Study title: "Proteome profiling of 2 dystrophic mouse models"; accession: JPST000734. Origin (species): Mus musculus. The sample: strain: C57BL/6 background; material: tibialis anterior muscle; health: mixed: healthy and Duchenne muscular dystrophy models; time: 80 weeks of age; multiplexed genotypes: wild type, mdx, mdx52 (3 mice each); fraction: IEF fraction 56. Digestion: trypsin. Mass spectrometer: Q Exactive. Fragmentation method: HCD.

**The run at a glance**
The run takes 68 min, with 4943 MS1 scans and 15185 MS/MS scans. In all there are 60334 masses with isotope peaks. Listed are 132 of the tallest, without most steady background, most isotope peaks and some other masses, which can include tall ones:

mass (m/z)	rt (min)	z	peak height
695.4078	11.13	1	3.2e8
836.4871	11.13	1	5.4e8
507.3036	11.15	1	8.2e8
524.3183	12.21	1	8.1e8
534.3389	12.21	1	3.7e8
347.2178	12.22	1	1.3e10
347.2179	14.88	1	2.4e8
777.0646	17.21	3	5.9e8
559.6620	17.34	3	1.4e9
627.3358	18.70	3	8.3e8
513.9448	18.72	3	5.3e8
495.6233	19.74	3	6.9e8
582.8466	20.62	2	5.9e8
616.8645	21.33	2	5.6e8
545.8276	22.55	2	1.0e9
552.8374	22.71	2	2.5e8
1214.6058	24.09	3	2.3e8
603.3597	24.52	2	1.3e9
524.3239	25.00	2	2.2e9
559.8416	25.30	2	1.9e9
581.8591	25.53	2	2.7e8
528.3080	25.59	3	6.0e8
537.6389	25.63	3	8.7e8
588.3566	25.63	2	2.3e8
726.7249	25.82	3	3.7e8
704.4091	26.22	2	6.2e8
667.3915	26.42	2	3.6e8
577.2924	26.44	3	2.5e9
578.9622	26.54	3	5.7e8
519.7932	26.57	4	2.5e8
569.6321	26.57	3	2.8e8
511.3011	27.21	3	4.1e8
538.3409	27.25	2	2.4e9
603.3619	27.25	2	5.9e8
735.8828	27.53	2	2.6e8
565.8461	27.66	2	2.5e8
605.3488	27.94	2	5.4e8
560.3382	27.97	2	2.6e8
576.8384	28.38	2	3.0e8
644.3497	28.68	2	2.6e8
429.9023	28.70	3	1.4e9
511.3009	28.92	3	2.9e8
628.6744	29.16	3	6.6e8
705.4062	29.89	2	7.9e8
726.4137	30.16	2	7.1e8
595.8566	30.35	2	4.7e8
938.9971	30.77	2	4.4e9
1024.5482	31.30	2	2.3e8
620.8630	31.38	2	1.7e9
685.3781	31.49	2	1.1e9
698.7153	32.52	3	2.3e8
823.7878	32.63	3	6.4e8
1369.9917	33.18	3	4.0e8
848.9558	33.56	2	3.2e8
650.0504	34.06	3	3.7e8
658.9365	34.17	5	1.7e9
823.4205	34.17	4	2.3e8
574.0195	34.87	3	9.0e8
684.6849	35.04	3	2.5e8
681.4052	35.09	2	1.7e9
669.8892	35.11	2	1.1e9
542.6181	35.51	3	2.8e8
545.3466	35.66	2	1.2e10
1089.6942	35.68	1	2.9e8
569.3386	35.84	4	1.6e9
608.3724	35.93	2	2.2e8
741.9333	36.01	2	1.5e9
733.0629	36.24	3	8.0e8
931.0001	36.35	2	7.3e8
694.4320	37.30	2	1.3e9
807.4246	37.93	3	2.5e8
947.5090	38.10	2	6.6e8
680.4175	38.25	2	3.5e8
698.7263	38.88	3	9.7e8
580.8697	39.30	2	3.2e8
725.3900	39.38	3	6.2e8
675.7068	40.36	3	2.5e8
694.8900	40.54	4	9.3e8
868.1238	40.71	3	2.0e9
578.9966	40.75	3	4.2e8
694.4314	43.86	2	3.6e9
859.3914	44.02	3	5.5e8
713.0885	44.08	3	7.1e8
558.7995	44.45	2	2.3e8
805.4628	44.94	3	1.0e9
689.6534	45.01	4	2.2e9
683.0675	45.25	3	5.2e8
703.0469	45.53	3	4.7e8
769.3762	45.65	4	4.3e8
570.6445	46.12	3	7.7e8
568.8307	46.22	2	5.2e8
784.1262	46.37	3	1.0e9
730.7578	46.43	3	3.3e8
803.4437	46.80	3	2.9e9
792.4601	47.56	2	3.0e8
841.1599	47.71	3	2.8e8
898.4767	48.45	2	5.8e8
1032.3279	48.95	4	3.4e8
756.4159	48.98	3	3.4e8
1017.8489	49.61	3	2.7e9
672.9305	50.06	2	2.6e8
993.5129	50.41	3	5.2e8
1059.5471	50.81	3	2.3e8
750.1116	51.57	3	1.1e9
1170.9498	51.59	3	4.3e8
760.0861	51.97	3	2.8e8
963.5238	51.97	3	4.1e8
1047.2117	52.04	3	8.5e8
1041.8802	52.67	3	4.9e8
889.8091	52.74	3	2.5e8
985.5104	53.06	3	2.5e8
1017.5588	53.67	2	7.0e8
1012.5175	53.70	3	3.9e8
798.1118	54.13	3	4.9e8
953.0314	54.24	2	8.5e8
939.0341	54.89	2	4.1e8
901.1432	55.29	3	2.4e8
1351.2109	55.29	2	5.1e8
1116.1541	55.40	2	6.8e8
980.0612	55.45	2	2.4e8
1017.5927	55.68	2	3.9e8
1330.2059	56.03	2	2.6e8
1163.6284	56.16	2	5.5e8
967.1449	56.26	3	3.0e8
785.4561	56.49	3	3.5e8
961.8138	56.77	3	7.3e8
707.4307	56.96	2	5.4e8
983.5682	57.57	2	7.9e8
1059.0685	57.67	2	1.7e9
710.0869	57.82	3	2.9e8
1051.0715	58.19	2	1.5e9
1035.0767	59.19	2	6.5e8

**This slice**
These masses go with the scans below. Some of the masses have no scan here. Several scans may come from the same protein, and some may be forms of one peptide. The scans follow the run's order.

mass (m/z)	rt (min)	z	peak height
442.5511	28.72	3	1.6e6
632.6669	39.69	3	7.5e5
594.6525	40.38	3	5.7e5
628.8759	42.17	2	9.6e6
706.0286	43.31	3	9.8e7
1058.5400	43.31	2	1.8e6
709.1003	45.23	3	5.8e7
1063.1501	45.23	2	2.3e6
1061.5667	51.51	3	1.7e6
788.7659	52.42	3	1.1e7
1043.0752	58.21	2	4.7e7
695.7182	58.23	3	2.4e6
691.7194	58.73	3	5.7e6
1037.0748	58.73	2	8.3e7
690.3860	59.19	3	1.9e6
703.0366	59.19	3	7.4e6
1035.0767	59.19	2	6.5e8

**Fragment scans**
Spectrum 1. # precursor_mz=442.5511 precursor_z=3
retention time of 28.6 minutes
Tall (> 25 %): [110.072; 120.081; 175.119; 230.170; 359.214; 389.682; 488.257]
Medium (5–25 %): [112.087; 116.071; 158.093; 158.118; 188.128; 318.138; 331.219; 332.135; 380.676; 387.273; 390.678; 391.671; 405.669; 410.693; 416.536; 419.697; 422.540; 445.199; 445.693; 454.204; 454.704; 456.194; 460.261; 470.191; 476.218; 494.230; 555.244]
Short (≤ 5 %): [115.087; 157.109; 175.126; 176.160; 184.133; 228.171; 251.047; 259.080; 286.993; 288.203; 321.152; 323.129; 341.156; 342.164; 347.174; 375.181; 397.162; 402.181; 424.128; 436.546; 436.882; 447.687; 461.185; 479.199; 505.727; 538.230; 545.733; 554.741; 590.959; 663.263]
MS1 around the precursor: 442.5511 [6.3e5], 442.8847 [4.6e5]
Fragment matches: none
Match: no reliable match

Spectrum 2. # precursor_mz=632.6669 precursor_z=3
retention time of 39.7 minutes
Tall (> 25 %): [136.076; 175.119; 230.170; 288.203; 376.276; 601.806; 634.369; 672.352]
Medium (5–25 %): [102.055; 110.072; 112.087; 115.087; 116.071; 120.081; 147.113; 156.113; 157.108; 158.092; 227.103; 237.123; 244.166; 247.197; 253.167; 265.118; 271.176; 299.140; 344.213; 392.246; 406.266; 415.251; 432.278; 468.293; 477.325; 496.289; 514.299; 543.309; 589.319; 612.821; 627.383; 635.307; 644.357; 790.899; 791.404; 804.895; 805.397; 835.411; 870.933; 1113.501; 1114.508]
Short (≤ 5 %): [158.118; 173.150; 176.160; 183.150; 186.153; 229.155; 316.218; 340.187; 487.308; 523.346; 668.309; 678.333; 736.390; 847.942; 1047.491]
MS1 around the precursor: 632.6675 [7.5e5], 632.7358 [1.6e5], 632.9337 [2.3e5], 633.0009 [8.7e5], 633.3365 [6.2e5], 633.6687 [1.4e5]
Fragment matches:
- 288.203: y2
- 230.170: cleaved tag
- 175.119: y1
- 136.076: Imm-Y
- 672.352: b4
- 543.309: b3
- 514.299: y4
- 344.213: b1
- 158.092: y1-NH3
- 635.307: b8++
- 415.251: b2
- 392.246: y6++
- 496.289: y4-H2O
- 805.397: b11++ M+1
- 112.087: Imm-R-NH3
- 271.176: y2-NH3
- 102.055: Imm-E
- 644.357: a4
- 835.411: b5
- 227.103: int. PE
- 627.383: y5
- 612.821: y9++
- 804.895: b11++
- 1114.508: b7 M+1
- 1113.501: b7
- 157.108: y1-H2O
- 340.187: int. IPE
- 316.218: a1
Match: (tmt)-NAQEYYDRIPELR, confident, 99%

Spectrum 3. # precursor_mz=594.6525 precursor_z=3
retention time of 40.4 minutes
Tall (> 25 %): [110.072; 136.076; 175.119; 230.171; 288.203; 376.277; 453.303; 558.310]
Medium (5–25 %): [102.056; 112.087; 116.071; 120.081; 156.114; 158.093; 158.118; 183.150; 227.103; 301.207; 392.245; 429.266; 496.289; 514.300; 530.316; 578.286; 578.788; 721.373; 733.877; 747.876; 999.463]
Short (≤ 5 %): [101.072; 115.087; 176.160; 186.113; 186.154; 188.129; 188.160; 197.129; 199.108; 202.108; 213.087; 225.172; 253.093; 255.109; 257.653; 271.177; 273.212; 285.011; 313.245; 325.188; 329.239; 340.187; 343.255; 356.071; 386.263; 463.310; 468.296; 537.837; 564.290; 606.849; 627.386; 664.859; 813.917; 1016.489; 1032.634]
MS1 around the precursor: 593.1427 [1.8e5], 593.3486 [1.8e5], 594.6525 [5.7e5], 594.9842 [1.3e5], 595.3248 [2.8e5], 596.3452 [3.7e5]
Compared with scan 2, this peptide measures about 114.04 Da lighter. Recurring here: scan 2's y1, y2, y4, y5 and y6++. Moved by the same mass: that scan's b2 to 301.207 (b1 here), b3 to 429.266 (b2 here), b4 to 558.310 (b3 here), b5 to 721.373 (b4 here), b7 to 999.463 (b6 here).
Fragment matches:
- 230.171: cleaved tag
- 288.203: y2
- 136.076: Imm-Y
- 175.119: y1
- 558.310: b3
- 514.300: y4
- 301.207: b1
- 158.093: y1-NH3
- 429.266: b2
- 112.087: Imm-R-NH3
- 747.876: b10++
- 530.316: a3
- 721.373: b4
- 999.463: b6
- 227.103: int. PE
- 578.286: b7++
- 102.056: Imm-E
- 496.289: y4-H2O
- 392.245: y6++
- 271.177: y2-NH3
- 340.187: int. IPE
- 273.212: a1
- 199.108: int. PE-CO
- 627.386: y5
- 257.653: y4++
- 101.072: Imm-Q
Match: (tmt)-AQEYYDRIPELR, confident, 99%

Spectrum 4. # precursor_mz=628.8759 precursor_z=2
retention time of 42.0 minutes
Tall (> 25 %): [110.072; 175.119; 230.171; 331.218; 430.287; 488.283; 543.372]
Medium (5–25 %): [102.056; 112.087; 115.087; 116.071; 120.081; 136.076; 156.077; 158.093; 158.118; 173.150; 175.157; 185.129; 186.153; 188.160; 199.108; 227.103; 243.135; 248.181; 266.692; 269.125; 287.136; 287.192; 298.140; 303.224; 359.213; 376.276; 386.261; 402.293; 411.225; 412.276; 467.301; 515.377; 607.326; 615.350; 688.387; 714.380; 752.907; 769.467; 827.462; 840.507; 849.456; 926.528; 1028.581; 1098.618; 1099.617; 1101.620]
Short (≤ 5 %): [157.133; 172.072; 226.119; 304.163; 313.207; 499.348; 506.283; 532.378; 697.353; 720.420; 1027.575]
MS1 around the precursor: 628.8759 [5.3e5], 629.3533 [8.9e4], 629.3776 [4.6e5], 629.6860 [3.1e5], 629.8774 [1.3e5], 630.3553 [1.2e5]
Fragment matches:
- 230.171: cleaved tag
- 175.119: y1
- 543.372: b3
- 430.287: b2
- 331.218: b1
- 488.283: y4
- 769.467: b5
- 840.507: b6
- 298.140: int. PEA
- 714.380: y6
- 227.103: int. PE
- 158.093: y1-NH3
- 303.224: a1
- 402.293: a2
- 926.528: y8
- 112.087: Imm-R-NH3
- 102.056: Imm-E
- 827.462: y7
- 412.276: b2-H2O
- 199.108: int. PE-CO
- 411.225: int. LPEA
- 515.377: a3
- 287.136: y2-NH3
- 243.135: int. LE
- 185.129: int. AL
- 697.353: y6-NH3
- 157.133: int. AL-CO
- 304.163: y2
Match: (tmt)-TVLPEALER, confident, 99%

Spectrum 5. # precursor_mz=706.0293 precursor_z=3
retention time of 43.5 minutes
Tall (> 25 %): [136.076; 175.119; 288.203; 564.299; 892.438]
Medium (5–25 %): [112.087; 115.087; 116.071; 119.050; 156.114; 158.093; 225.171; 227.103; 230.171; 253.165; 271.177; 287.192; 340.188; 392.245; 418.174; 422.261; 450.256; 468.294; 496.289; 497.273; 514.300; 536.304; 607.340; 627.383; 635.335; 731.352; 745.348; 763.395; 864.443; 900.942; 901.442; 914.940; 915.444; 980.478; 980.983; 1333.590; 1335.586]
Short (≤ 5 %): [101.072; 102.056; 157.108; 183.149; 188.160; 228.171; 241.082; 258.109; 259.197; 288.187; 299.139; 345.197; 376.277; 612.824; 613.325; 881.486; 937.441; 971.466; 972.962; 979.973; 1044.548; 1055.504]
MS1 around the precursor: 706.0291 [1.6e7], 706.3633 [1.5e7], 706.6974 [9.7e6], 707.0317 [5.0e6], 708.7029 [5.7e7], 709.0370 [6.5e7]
Against scan 2, this peptide measures about 220.09 Da heavier. The peaks in common include scan 2's y1, y2, y4, y5, y6++ and y9++. Moved by the same mass: that scan's b1 to 564.299 (b3 here), b2 to 635.335 (b4 here), b3 to 763.395 (b5 here), b4 to 892.438 (b6 here), b5 to 1055.504 (b7 here).
Fragment matches:
- 288.203: y2
- 175.119: y1
- 136.076: Imm-Y
- 564.299: b3
- 892.438: b6
- 230.171: cleaved tag
- 514.300: y4
- 635.335: b4
- 158.093: y1-NH3
- 915.444: y14++
- 271.177: y2-NH3
- 763.395: b5
- 392.245: y6++
- 496.289: y4-H2O
- 450.256: b2
- 745.348: b10++
- 112.087: Imm-R-NH3
- 914.940: b13++
- 287.192: b1
- 227.103: int. PE
- 607.340: a4
- 864.443: a6
- 627.383: y5
- 536.304: a3
- 1333.590: b9
- 497.273: y4-NH3
- 422.261: a2
- 340.188: int. IPE
- 613.325: y9++ M+1
- 612.824: y9++
- 157.108: y1-H2O
- 1055.504: b7
- 1044.548: y8-NH3
- 258.109: int. QE
- 881.486: y7-NH3
- 102.056: Imm-E
- 101.072: Imm-Q
- 259.197: a1
Match: (tmt)-GYNAQEYYDRIPELR, confident, 99%

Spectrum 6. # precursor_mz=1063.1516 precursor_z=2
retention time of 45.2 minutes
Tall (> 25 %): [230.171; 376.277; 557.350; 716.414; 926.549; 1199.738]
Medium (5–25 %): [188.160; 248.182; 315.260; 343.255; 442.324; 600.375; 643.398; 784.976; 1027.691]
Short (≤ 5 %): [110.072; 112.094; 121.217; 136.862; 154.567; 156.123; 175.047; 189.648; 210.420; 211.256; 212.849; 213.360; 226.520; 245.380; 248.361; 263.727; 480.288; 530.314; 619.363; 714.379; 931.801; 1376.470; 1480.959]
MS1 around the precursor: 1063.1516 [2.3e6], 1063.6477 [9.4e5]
Fragment matches:
- 716.414: y4
- 230.171: cleaved tag
- 557.350: b3
- 926.549: y6
- 1199.738: b7
- 376.277: y1
- 343.255: b1
- 643.398: int. DIK(tmt)G
- 600.375: b7++
- 1027.691: b5
- 315.260: a1
- 784.976: y10++
- 442.324: b2
- 619.363: y3
- 530.314: int. K(tmt)GD
Match: (tmt)-LVDIK(tmt)GDPIPNEK(tmt), confident, 99%

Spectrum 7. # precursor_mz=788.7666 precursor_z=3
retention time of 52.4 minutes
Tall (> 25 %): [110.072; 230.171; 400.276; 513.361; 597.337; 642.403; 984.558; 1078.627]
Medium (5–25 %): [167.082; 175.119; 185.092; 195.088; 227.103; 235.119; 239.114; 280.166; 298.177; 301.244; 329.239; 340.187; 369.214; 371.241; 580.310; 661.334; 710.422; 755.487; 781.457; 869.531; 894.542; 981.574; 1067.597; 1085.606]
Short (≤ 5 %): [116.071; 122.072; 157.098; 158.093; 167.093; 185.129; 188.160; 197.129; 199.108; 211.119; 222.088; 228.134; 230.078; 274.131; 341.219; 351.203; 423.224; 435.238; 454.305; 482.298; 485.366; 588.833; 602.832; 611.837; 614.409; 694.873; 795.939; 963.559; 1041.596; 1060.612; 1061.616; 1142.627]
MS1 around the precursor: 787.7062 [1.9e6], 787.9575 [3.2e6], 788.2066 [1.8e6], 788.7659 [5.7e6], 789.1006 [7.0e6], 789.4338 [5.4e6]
Fragment matches:
- 110.072: Imm-H
- 1078.627: y10-CH4SO
- 642.403: b4
- 230.171: cleaved tag
- 400.276: b2
- 984.558: b7
- 597.337: y5-CH4SO
- 513.361: b3
- 329.239: b1
- 755.487: b5
- 369.214: int. PSLA
- 175.119: y1
- 371.241: y3-CH4SO
- 235.119: int. HP
- 1085.606: b8
- 301.244: a1
- 781.457: y7-CH4SO
- 239.114: int. TH
- 1067.597: b8-H2O
- 869.531: b6
- 981.574: y9-CH4SO
- 298.177: int. PSL
- 661.334: y5
- 227.103: int. PE
- 710.422: y6-CH4SO
- 185.092: int. PS
- 340.187: int. IPE
- 894.542: y8-CH4SO
- 280.166: int. PSL-H2O
- 167.082: int. PS-H2O
- 611.837: b9++
- 614.409: a4
- 485.366: a3
- 211.119: int. TH-CO
- 795.939: b13++
- 157.098: int. PS-CO
- 230.078: int. ND
- 1142.627: y10
- 482.298: int. PSLAI
- 199.108: int. PE-CO
- 185.129: int. AI
- 694.873: b11-H2O++
- 602.832: b9-H2O++
- 435.238: y3
- 158.093: y1-NH3
- 228.134: int. LN
- 274.131: y4-NH3++
Match: (tmt)-VAIQ(deam)LNDTHPSLAIPELM(ox)R, confident, 98%

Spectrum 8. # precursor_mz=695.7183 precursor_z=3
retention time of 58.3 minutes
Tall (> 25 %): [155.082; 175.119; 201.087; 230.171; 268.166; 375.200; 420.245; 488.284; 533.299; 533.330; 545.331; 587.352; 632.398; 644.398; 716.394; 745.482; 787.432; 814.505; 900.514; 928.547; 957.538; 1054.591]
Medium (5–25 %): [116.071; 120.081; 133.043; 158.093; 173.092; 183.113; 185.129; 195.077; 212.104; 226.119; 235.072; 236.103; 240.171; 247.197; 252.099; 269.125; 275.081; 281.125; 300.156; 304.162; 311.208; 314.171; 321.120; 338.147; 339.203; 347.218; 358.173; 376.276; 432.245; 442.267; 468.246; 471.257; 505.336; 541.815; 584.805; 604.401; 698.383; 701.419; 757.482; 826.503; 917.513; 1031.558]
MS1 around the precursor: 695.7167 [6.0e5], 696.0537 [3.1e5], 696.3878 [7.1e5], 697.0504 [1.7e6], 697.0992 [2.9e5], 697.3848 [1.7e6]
Fragment matches:
- 787.432: y7
- 155.082: int. PG
- 175.119: y1
- 587.352: y5
- 716.394: y6
- 644.398: b3
- 545.331: b2
- 230.171: cleaved tag
- 488.284: y4
- 957.538: y9
- 900.514: y8
- 268.166: int. PGL
- 1054.591: y10
- 375.200: y3
- 201.087: int. AE
- 757.482: b4
- 432.245: b1
- 358.173: y3-NH3
- 133.043: Imm-C(cam)
- 269.125: int. NPG
- 275.081: int. C(cam)N
- 158.093: y1-NH3
- 698.383: y6-H2O
- 300.156: int. AEV
- 185.129: int. LA
- 212.104: int. NP
- 471.257: y4-NH3
- 173.092: int. AE-CO
- 468.246: int. PGLAE
- 304.162: y2
- 1031.558: b6
- 917.513: b5
- 339.203: int. PGLA
- 314.171: int. LAE
Match: (tmt)-W(ox)LVLC(cam)NPGLAEVIAER, probable, 90%

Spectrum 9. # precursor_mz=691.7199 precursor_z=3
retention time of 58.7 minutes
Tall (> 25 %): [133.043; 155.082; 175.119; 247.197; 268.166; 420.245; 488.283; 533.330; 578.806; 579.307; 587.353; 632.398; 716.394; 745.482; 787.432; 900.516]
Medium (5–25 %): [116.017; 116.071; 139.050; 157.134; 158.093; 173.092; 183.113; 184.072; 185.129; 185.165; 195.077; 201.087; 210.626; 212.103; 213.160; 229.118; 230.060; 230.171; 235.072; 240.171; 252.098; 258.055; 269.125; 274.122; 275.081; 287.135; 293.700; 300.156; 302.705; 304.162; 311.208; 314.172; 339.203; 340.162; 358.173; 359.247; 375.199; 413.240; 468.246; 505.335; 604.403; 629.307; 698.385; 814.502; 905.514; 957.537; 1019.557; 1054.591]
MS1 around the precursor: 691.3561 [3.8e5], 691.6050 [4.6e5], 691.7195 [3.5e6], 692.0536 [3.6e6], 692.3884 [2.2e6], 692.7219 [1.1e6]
Compared with scan 8, this peptide measures about 12.00 Da lighter. The peaks in common include scan 8's y3, y4, y5, y6, y7, y8, y9 and y10. Moved by the same mass: scan 8's b1 to 420.245, b2 to 533.330, b3 to 632.398, b4 to 745.482, b5 to 905.514.
Fragment matches:
- 632.398: b3
- 533.330: b2
- 155.082: int. PG
- 420.245: b1
- 175.119: y1
- 787.432: y7
- 587.353: y5
- 745.482: b4
- 716.394: y6
- 133.043: Imm-C(cam)
- 488.283: y4
- 268.166: int. PGL
- 900.516: y8
- 375.199: y3
- 957.537: y9
- 275.081: int. C(cam)N
- 201.087: int. AE
- 1054.591: y10
- 230.171: cleaved tag
- 905.514: b5
- 505.335: a2
- 269.125: int. NPG
- 212.103: int. NP
- 358.173: y3-NH3
- 1019.557: b6
- 304.162: y2
- 158.093: y1-NH3
- 185.129: int. LA
- 604.403: a3
- 300.156: int. AEV
- 339.203: int. PGLA
- 173.092: int. AE-CO
- 185.165: int. LV-CO
- 698.385: y6-H2O
- 468.246: int. PGLAE
- 413.240: int. LAEV
- 287.135: y2-NH3
- 157.134: int. LA-CO
- 274.122: int. LC(cam)
- 314.172: int. LAE
- 229.118: int. EV
- 213.160: int. LV
Match: (tmt)-W(kyn)LVLC(cam)NPGLAEVIAER, probable, 90%

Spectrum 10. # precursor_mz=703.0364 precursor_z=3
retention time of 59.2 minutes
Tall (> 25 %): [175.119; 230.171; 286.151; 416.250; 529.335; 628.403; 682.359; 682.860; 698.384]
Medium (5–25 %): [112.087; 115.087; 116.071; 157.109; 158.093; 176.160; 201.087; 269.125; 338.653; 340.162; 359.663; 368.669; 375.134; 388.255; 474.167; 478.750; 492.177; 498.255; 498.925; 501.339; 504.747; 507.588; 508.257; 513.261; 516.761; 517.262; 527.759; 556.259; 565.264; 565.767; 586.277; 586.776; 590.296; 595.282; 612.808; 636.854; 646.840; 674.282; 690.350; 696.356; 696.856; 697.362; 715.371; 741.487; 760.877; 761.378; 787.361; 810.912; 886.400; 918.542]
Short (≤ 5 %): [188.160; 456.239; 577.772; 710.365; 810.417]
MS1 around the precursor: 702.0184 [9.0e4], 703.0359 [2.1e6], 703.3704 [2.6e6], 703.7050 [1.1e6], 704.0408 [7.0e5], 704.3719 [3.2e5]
Fragment matches:
- 175.119: y1
- 230.171: cleaved tag
- 529.335: b2
- 628.403: b3
- 416.250: b1
- 286.151: y2-H2O
- 741.487: b4
- 368.669: y6-H2O++
- 388.255: a1
- 158.093: y1-NH3
- 595.282: y11-NH3++
- 697.362: p-NH3+++
- 112.087: Imm-R-NH3
- 157.109: y1-H2O
- 501.339: a2
- 269.125: int. NPG
Match: (tmt)-WLVLC(cam)NPGLAEVIAER and a calcium ion in place of two protons (+37.947 Da), position not fixed by the fragments, possible, 40%; or none of these, possible, 60%

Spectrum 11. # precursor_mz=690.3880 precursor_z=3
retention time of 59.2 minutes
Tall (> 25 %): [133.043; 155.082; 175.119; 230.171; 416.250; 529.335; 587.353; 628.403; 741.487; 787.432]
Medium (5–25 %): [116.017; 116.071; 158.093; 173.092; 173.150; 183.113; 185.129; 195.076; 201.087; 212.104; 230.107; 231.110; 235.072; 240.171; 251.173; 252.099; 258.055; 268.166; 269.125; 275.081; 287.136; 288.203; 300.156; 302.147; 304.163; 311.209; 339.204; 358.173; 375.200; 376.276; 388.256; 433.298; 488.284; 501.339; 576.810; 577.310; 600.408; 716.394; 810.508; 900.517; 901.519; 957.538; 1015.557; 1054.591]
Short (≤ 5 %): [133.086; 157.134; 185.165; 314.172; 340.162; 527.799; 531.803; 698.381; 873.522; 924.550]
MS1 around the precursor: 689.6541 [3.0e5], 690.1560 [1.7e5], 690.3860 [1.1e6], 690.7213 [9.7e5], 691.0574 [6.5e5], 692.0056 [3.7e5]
Compared with scan 9, the neutral mass is about 4.00 Da lighter. Shared peaks include scan 9's y3, y4, y5, y6, y7, y8, y9 and y10. Shifted by that mass: that scan's b1 to 416.250, b2 to 529.335, b3 to 628.403, b4 to 741.487, b5 to 901.519.
Fragment matches:
- 628.403: b3
- 529.335: b2
- 175.119: y1
- 741.487: b4
- 155.082: int. PG
- 230.171: cleaved tag
- 416.250: b1
- 787.432: y7
- 133.043: Imm-C(cam)
- 587.353: y5
- 901.519: b5
- 716.394: y6
- 900.517: y8
- 488.284: y4
- 957.538: y9
- 275.081: int. C(cam)N
- 375.200: y3
- 268.166: int. PGL
- 201.087: int. AE
- 1054.591: y10
- 1015.557: b6
- 158.093: y1-NH3
- 600.408: a3
- 388.256: a1
- 304.163: y2
- 269.125: int. NPG
- 501.339: a2
- 358.173: y3-NH3
- 212.104: int. NP
- 300.156: int. AEV
- 173.092: int. AE-CO
- 339.204: int. PGLA
- 287.136: y2-NH3
- 185.129: int. LA
- 873.522: a5
- 314.172: int. LAE
- 698.381: y6-H2O
- 157.134: int. LA-CO
- 527.799: y10++
Match: (tmt)-WLVLC(cam)NPGLAEVIAER, confident, 99%

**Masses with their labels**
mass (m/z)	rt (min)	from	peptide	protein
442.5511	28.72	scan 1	unknown	-
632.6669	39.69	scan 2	(tmt)-NAQEYYDRIPELR	Pygm
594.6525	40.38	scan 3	(tmt)-AQEYYDRIPELR	Pygm
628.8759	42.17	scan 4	(tmt)-TVLPEALER	Pygm (or a close relative)
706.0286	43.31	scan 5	(tmt)-GYNAQEYYDRIPELR	Pygm
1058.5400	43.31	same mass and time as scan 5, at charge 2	(tmt)-GYNAQEYYDRIPELR	Pygm
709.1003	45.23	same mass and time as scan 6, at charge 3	(tmt)-LVDIK(tmt)GDPIPNEK(tmt)	Mug1
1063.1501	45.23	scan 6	(tmt)-LVDIK(tmt)GDPIPNEK(tmt)	Mug1
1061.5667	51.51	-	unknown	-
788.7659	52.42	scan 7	(tmt)-VAIQ(deam)LNDTHPSLAIPELM(ox)R	Pygm
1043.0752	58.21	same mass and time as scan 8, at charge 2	(tmt)-W(ox)LVLC(cam)NPGLAEVIAER	Pygm
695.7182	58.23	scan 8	(tmt)-W(ox)LVLC(cam)NPGLAEVIAER	Pygm
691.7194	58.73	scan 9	(tmt)-W(kyn)LVLC(cam)NPGLAEVIAER	Pygm
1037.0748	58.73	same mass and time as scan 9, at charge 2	(tmt)-W(kyn)LVLC(cam)NPGLAEVIAER	Pygm
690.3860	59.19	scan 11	(tmt)-WLVLC(cam)NPGLAEVIAER	Pygm
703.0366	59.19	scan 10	(tmt)-WLVLC(cam)NPGLAEVIAER + a calcium ion in place of two protons (+37.947 Da) (site open) (only a guess)	Pygm, if the peptide is right
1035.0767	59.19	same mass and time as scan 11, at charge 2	(tmt)-WLVLC(cam)NPGLAEVIAER	Pygm

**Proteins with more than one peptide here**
- Scans 2, 3, 4, 5, 7, 8, 9 and 11: 6 peptides of Glycogen phosphorylase, muscle form (Pygm, Q9WUB3). These scans cover residues 334-352, 379-387, 492-507 and 726-740 of its 842 residues. 1 of the peptides could also come from a close relative. Scan 10 may belong here too.